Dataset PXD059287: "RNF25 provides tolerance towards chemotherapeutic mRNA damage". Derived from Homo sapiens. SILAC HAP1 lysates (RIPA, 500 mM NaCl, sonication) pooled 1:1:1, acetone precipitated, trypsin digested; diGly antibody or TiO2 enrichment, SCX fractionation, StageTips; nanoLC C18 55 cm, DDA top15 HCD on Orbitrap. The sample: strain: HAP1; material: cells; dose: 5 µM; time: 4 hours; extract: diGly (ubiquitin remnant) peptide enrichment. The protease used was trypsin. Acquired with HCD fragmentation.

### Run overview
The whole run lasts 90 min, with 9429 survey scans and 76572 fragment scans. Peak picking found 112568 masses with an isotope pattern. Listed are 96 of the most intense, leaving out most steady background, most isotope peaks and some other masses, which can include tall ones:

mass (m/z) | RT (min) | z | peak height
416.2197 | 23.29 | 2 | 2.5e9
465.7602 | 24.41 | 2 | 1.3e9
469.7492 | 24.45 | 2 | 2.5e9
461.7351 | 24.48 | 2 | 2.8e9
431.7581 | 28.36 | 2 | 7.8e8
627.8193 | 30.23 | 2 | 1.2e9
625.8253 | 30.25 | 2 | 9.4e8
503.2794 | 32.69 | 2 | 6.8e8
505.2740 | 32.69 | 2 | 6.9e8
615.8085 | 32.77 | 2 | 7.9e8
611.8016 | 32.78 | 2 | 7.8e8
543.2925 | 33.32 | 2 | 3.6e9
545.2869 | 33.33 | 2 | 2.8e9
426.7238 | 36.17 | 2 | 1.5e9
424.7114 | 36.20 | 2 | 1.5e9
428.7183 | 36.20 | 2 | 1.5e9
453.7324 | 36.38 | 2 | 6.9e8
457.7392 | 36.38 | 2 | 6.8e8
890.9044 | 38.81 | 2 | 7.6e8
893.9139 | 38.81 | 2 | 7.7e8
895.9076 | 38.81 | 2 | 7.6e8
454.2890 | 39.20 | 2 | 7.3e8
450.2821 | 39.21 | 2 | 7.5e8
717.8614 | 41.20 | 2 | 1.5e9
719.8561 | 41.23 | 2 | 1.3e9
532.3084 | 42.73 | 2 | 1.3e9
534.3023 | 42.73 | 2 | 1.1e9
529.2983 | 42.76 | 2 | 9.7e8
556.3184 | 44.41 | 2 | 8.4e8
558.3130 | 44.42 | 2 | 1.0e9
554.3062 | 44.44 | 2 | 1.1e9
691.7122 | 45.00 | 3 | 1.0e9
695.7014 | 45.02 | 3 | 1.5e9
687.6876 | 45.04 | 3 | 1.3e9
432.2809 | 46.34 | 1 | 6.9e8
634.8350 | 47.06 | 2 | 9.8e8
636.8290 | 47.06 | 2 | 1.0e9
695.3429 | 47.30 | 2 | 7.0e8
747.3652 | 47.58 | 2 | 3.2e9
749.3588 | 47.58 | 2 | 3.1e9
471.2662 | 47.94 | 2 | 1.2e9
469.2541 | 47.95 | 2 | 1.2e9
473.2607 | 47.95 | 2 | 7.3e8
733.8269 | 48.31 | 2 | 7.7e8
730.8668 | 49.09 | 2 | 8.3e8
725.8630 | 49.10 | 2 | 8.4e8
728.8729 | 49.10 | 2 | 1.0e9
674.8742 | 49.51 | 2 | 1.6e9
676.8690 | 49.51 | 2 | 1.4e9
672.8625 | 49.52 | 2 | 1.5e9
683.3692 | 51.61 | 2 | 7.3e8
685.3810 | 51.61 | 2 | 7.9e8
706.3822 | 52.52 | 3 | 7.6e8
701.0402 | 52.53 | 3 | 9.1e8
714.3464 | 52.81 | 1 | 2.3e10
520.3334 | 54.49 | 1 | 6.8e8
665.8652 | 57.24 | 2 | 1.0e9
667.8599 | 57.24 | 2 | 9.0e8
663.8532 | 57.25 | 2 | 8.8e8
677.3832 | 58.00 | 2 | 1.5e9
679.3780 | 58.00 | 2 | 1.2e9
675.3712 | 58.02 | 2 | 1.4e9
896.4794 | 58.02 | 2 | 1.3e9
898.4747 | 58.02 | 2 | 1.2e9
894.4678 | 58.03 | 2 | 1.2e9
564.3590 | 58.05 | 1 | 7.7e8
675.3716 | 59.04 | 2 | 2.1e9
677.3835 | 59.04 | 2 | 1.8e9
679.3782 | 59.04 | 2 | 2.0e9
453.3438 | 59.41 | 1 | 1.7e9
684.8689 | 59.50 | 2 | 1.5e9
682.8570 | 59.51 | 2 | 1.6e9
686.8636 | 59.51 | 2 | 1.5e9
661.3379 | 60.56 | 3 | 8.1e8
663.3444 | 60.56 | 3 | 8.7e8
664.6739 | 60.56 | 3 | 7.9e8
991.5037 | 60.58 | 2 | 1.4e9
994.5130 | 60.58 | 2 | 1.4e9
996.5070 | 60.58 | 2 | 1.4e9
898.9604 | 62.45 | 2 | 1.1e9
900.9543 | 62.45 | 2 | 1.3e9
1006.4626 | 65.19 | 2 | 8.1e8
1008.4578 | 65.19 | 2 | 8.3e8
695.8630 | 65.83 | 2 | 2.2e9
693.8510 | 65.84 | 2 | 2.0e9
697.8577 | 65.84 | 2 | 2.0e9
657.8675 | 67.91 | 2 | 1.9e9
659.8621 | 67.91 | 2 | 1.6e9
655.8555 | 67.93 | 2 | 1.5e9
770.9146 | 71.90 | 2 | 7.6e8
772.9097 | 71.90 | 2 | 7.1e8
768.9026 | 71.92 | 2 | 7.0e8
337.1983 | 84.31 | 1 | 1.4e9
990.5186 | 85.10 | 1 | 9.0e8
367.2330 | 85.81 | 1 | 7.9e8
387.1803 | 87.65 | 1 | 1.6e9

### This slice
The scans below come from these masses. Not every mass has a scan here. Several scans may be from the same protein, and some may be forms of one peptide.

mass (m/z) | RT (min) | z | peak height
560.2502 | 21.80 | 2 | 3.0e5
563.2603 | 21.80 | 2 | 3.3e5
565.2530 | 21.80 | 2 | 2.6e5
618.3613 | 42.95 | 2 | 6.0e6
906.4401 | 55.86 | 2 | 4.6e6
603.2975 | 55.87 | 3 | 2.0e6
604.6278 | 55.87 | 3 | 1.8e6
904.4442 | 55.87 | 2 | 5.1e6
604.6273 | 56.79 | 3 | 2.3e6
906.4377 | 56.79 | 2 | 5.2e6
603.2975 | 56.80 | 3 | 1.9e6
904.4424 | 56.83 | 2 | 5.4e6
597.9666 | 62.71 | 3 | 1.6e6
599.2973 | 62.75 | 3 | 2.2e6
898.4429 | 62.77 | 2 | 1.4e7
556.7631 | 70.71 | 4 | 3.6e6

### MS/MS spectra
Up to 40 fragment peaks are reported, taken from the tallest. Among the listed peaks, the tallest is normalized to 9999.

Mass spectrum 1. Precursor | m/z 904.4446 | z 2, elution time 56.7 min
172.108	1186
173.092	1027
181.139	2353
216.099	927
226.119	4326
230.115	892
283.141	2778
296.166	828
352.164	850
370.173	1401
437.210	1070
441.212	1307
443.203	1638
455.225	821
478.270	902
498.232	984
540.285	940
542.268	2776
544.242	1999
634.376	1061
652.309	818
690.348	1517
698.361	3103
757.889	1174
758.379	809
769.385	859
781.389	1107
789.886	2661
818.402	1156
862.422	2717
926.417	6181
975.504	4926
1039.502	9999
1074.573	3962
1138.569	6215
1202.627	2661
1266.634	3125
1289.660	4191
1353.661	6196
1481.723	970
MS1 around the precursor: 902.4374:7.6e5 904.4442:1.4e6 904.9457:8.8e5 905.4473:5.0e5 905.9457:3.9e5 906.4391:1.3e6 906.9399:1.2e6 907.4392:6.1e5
Peaks accounted for: b2 173.092; y1 181.139; internal-QS 216.099; internal-PQ 226.119; b3 230.115; internal-GPQ 283.141; y2 296.166; internal-GPQS 370.173; b5-H2O 437.210; internal-PQSQ 441.212; y3 443.203; b5 455.225; y4-CH4SO 478.270; y4 542.268; b7-H2O 652.309; y6 698.361; y13-CH4SO++ 757.889; b8 769.385; y13++ 789.886; y14++ 818.402; y7-CH4SO 862.422; y7 926.417; y8-CH4SO 975.504; y8 1039.502; y9-CH4SO 1074.573; y9 1138.569; y10-CH4SO 1202.627; y11-CH4SO 1289.660; y11 1353.661; y12 1481.723
Sequence: TAGPQSQVLC[+125.0477]GVVM[+15.9949]DR[+6.0201]
Est. probability: 0.90

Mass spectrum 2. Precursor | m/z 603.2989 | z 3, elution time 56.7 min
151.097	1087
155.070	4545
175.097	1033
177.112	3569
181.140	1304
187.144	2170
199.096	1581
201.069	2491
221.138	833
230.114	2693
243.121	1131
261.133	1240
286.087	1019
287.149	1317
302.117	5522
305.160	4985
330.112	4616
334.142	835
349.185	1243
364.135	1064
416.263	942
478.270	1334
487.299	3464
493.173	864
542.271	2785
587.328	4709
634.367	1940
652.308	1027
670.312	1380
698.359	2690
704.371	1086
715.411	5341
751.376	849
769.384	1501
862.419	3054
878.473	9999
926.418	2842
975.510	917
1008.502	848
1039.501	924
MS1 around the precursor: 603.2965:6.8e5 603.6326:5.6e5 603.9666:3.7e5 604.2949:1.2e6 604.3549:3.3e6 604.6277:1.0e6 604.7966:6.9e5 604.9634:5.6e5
Same neutral mass as scan 1, in a different charge state and at about the same time. Recurring here: that scan's b3, b8, y1, y4, y6, y7 and y8.
Peaks accounted for: y1 181.140; b3 230.114; y4-CH4SO 478.270; y4 542.271; y6-CH4SO 634.367; b7-H2O 652.308; b7 670.312; y6 698.359; b8-H2O 751.376; b8 769.384; y7-CH4SO 862.419; y7 926.418; y8 1039.501
Sequence: TAGPQSQVLC[+125.0477]GVVM[+15.9949]DR[+6.0201]
Est. probability: 0.90

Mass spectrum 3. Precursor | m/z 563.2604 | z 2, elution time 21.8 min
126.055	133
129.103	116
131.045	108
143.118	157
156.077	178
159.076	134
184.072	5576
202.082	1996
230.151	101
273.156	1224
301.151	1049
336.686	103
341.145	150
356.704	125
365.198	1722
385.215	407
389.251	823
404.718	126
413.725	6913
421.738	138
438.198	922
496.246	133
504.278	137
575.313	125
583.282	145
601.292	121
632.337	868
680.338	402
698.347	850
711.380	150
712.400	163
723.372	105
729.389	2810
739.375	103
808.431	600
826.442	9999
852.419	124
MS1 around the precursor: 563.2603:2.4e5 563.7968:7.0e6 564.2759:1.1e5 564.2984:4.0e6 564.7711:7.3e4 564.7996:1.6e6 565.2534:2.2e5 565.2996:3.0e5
Peaks accounted for: y4 496.246; y6 723.372; y7 852.419
Sequence: GSEENLDEAR[+6.0201]
Est. probability: 0.65

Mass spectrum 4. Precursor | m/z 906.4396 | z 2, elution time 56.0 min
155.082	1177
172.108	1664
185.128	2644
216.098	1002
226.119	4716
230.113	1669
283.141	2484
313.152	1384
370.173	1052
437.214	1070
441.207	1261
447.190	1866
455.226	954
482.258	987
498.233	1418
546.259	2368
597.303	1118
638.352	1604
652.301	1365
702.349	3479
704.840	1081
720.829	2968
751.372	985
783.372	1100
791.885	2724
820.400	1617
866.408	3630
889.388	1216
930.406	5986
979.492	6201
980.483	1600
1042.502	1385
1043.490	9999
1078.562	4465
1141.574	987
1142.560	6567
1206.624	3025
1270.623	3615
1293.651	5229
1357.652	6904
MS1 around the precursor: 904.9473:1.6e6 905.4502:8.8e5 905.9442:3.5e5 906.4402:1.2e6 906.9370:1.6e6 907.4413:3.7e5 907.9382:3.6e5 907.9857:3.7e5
Against scan 2, the neutral mass is about 3.99 Da heavier. The peaks in common include that scan's b3. Moved by the same mass: that scan's y1 to 185.128, y4 to 546.259, y6 to 702.349, y7 to 930.406, y8 to 1043.490.
Peaks accounted for: b2-H2O 155.082; y1 185.128; internal-QS 216.098; internal-PQ 226.119; b3 230.113; internal-GPQ 283.141; internal-PQS 313.152; internal-GPQS 370.173; b5-H2O 437.214; internal-PQSQ 441.207; y3 447.190; b5 455.226; y4-CH4SO 482.258; y4 546.259; y6-CH4SO 638.352; b7-H2O 652.301; y6 702.349; b8-H2O 751.372; y13-NH3++ 783.372; y13++ 791.885; y14++ 820.400; y7-CH4SO 866.408; y7 930.406; y8-CH4SO 979.492; y8 1043.490; y9-CH4SO 1078.562; y9 1142.560; y10-CH4SO 1206.624; y10 1270.623; y11-CH4SO 1293.651; y11 1357.652
Sequence: TAGPQSQVLC[+125.0477]GVVM[+15.9949]DR[+10.0083]
Est. probability: 0.90

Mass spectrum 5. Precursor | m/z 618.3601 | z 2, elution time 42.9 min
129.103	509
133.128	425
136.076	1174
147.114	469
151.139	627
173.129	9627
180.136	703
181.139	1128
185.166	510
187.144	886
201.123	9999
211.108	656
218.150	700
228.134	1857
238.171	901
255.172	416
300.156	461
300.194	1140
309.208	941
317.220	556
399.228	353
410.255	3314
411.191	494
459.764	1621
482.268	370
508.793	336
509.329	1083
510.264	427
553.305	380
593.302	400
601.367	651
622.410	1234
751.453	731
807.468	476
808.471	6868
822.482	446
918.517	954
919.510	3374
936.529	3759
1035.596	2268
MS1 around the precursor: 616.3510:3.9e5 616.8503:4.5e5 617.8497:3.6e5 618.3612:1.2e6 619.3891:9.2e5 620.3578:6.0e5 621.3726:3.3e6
Peaks accounted for: y1-H2O 133.128; y1 151.139; a2 173.129; b2 201.123; internal-VQ 228.134; y2 238.171; internal-GEL 300.156; b3 300.194; y3 309.208; internal-GELV 399.228; y4 410.255; y9-H2O++ 459.764; y5 509.329; y6 622.410; y7 751.453; y8 808.471; y9-H2O 918.517; y9-NH3 919.510; y9 936.529; y10 1035.596
Sequence: SLVQGELVTASK[+4.0251]
Est. probability: 0.99

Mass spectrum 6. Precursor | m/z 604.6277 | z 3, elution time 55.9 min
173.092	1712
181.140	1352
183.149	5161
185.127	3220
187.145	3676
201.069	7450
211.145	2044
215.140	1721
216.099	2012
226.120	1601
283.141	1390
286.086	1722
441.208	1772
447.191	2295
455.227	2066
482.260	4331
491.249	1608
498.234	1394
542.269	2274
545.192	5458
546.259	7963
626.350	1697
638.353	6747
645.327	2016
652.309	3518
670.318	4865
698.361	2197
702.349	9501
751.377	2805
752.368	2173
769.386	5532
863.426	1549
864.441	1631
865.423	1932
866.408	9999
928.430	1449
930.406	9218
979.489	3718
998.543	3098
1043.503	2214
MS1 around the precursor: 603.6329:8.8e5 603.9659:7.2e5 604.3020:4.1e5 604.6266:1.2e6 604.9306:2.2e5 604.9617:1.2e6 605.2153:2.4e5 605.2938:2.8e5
Same neutral mass as scan 4, at another charge and at about the same time. The peaks in common include scan 4's b5, y1, y3, y4, y6 and y7.
Peaks accounted for: b2 173.092; y1 185.127; internal-QS 216.099; internal-PQ 226.120; internal-GPQ 283.141; internal-C[+125.0477]G 286.086; internal-PQSQ 441.208; y3 447.191; b5 455.227; y4-CH4SO 482.260; y4 546.259; y6-CH4SO 638.353; y5 645.327; b7-H2O 652.309; b7 670.318; y6 702.349; b8-H2O 751.377; b8 769.386; y7-CH4SO 866.408; y7 930.406; y8-CH4SO 979.489
Sequence: TAGPQSQVLC[+125.0477]GVVM[+15.9949]DR[+10.0083]
Est. probability: 0.90

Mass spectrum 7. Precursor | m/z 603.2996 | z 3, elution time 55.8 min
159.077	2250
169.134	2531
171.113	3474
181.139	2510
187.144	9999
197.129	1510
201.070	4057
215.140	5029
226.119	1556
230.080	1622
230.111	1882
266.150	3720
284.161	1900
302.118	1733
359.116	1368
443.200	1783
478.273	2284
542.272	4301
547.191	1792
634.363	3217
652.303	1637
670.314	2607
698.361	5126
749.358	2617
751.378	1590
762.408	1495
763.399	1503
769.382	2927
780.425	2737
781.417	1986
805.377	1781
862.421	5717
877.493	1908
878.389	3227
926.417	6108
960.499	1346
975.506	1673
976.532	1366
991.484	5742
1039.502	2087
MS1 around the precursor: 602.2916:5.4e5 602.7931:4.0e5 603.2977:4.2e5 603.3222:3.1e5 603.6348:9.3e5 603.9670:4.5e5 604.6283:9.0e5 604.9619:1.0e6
Same precursor as scan 2. Recurring here: scan 2's b3, b7, b8, y1, y4, y6, y7 and y8.
Peaks accounted for: y1 181.139; internal-AGP 226.119; b3 230.111; y3 443.200; y4-CH4SO 478.273; y4 542.272; y6-CH4SO 634.363; b7-H2O 652.303; b7 670.314; y6 698.361; b8-H2O 751.378; b8 769.382; y7-CH4SO 862.421; y7 926.417; y8-CH4SO 975.506; y8 1039.502
Sequence: TAGPQSQVLC[+125.0477]GVVM[+15.9949]DR[+6.0201]
Est. probability: 0.90

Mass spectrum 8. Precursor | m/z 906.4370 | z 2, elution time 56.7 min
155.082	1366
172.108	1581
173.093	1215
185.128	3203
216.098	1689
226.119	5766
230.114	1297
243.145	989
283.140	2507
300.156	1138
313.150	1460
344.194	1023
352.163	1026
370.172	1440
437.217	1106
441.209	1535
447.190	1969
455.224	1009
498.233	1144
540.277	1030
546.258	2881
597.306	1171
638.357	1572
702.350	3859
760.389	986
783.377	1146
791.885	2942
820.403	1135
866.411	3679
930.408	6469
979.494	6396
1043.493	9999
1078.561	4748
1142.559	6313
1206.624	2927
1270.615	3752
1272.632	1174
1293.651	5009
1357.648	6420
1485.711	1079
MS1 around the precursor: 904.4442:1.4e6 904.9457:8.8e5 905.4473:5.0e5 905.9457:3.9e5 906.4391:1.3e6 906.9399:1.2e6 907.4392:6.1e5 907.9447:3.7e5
The same neutral mass as scan 6, at another charge. Recurring here: scan 6's b2, b5, y1, y3, y4, y6 and y7.
Peaks accounted for: b2-H2O 155.082; b2 173.093; y1 185.128; internal-QS 216.098; internal-PQ 226.119; b3 230.114; internal-GPQ 283.140; y2 300.156; internal-PQS 313.150; internal-GPQS 370.172; b5-H2O 437.217; internal-PQSQ 441.209; y3 447.190; b5 455.224; internal-PQSQV 540.277; y4 546.258; y6 702.350; y13-NH3++ 783.377; y13++ 791.885; y14++ 820.403; y7-CH4SO 866.411; y7 930.408; y8-CH4SO 979.494; y8 1043.493; y9-CH4SO 1078.561; y9 1142.559; y10-CH4SO 1206.624; y10 1270.615; y11-CH4SO 1293.651; y11 1357.648; y12 1485.711
Sequence: TAGPQSQVLC[+125.0477]GVVM[+15.9949]DR[+10.0083]
Est. probability: 0.90

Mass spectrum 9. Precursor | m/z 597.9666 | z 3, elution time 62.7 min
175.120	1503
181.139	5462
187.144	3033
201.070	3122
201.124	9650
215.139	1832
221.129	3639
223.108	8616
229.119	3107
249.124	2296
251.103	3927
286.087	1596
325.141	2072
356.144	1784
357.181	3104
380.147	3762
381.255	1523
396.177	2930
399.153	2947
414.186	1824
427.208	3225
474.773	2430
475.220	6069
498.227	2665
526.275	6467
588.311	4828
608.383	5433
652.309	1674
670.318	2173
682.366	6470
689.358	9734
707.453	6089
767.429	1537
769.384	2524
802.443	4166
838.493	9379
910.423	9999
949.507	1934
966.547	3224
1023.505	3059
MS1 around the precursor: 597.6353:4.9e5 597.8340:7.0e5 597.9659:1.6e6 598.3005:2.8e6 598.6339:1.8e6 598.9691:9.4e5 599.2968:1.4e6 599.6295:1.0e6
Relative to scan 1, this peptide measures about 16.00 Da lighter. The peaks in common include that scan's b8 and y1. Moved by the same mass: that scan's y3 to 427.208, y4 to 526.275, y6 to 682.366, y7 to 910.423, y8 to 1023.505.
Peaks accounted for: y1 181.139; y3 427.208; y4 526.275; b7-H2O 652.309; b7 670.318; y6 682.366; b8 769.384; y7 910.423; y8 1023.505
Sequence: TAGPQSQVLC[+125.0477]GVVMDR[+6.0201]
Est. probability: 0.90

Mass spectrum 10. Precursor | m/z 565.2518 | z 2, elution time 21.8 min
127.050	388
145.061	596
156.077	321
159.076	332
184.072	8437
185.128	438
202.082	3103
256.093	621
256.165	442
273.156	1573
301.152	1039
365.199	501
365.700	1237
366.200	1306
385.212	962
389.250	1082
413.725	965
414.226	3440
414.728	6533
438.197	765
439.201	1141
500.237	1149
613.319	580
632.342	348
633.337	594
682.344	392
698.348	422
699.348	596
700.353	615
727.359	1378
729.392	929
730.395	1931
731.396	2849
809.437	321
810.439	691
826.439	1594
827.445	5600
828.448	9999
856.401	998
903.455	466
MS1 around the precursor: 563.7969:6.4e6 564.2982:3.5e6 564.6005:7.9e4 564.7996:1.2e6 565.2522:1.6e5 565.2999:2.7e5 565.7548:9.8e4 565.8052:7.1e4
Peaks accounted for: b2-H2O 127.050; b2 145.061; y1 185.128; b3-H2O 256.093; y2 256.165; y3 385.212; y4 500.237; y5 613.319; y6 727.359; y7 856.401
Sequence: GSEENLDEAR[+10.0083]
Est. probability: 0.90

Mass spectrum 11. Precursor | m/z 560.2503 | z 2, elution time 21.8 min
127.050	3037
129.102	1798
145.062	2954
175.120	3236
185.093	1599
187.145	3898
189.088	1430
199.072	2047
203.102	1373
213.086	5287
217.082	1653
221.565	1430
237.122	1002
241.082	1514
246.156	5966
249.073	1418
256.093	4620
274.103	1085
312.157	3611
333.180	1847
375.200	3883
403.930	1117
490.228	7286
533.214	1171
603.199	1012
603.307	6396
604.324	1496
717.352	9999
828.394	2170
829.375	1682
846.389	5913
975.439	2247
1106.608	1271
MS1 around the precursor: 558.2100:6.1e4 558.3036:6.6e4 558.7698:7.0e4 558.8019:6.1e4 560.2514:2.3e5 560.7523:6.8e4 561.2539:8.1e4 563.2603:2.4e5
Compared with scan 10, this peptide measures about 10.00 Da lighter. Shared peaks include scan 10's b2. Moved by the same mass: scan 10's y1 to 175.120, y2 to 246.156, y3 to 375.200, y4 to 490.228, y5 to 603.307.
Peaks accounted for: b2-H2O 127.050; b2 145.062; y1 175.120; internal-SE-CO 189.088; internal-SE-H2O 199.072; internal-SE 217.082; y2 246.156; b3-H2O 256.093; b3 274.103; y3 375.200; y4 490.228; y5 603.307; y6 717.352; y7-H2O 828.394; y7-NH3 829.375; y7 846.389; y8 975.439
Sequence: GSEENLDEAR
Est. probability: 0.99

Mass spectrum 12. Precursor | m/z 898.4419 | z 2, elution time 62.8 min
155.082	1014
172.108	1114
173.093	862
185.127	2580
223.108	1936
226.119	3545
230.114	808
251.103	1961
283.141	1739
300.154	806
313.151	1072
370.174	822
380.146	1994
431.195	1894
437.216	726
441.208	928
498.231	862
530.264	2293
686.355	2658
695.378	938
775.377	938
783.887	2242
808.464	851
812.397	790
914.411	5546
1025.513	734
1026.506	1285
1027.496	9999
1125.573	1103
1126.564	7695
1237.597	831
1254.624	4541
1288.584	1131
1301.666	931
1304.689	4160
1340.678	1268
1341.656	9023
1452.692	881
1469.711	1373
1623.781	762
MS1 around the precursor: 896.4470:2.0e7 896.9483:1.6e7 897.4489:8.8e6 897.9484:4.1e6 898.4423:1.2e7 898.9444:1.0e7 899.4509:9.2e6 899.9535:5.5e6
Compared with scan 8, this peptide measures about 15.99 Da lighter. Recurring here: that scan's b2, b3, y1 and y2. Moved by the same mass: that scan's y3 to 431.195, y4 to 530.264, y6 to 686.355, y7 to 914.411, y8 to 1027.496.
Peaks accounted for: b2-H2O 155.082; b2 173.093; y1 185.127; internal-PQ 226.119; b3 230.114; internal-GPQ 283.141; y2 300.154; internal-PQS 313.151; internal-GPQS 370.174; y3 431.195; b5-H2O 437.216; internal-PQSQ 441.208; y4 530.264; y6 686.355; y13-NH3++ 775.377; y13++ 783.887; y14++ 812.397; y7 914.411; y8 1027.496; y9 1126.564; y10-NH3 1237.597; y10 1254.624; y11 1341.656; y12-NH3 1452.692; y12 1469.711; y14 1623.781
Sequence: TAGPQSQVLC[+125.0477]GVVMDR[+10.0083]
Est. probability: 0.90

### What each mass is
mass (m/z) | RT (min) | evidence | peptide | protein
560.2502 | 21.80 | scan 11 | GSEENLDEAR | ADD1
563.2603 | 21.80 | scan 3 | GSEENLDEAR[+6.0201] (uncertain) | ADD1, if the peptide is right
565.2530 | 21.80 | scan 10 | GSEENLDEAR[+10.0083] | ADD1
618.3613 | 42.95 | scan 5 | SLVQGELVTASK[+4.0251] | ADD1
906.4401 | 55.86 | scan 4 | TAGPQSQVLC[+125.0477]GVVM[+15.9949]DR[+10.0083] | ADD1
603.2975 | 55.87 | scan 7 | TAGPQSQVLC[+125.0477]GVVM[+15.9949]DR[+6.0201] | ADD1
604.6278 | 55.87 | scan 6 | TAGPQSQVLC[+125.0477]GVVM[+15.9949]DR[+10.0083] | ADD1
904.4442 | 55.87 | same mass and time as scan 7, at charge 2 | TAGPQSQVLC[+125.0477]GVVM[+15.9949]DR[+6.0201] | ADD1
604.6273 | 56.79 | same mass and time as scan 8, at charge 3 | TAGPQSQVLC[+125.0477]GVVM[+15.9949]DR[+10.0083] | ADD1
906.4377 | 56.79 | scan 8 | TAGPQSQVLC[+125.0477]GVVM[+15.9949]DR[+10.0083] | ADD1
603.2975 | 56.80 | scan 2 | TAGPQSQVLC[+125.0477]GVVM[+15.9949]DR[+6.0201] | ADD1
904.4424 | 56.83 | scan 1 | TAGPQSQVLC[+125.0477]GVVM[+15.9949]DR[+6.0201] | ADD1
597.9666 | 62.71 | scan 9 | TAGPQSQVLC[+125.0477]GVVMDR[+6.0201] | ADD1
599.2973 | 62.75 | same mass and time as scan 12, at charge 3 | TAGPQSQVLC[+125.0477]GVVMDR[+10.0083] | ADD1
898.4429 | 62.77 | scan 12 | TAGPQSQVLC[+125.0477]GVVMDR[+10.0083] | ADD1
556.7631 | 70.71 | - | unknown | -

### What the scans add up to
- Scans 1, 2, 4, 5, 6, 7, 8, 9, 10, 11 and 12: 3 peptides of Alpha-adducin (ADD1, P35611). These scans cover residues 516-543 and 585-594 of its 737 residues. Scan 3 may belong here too.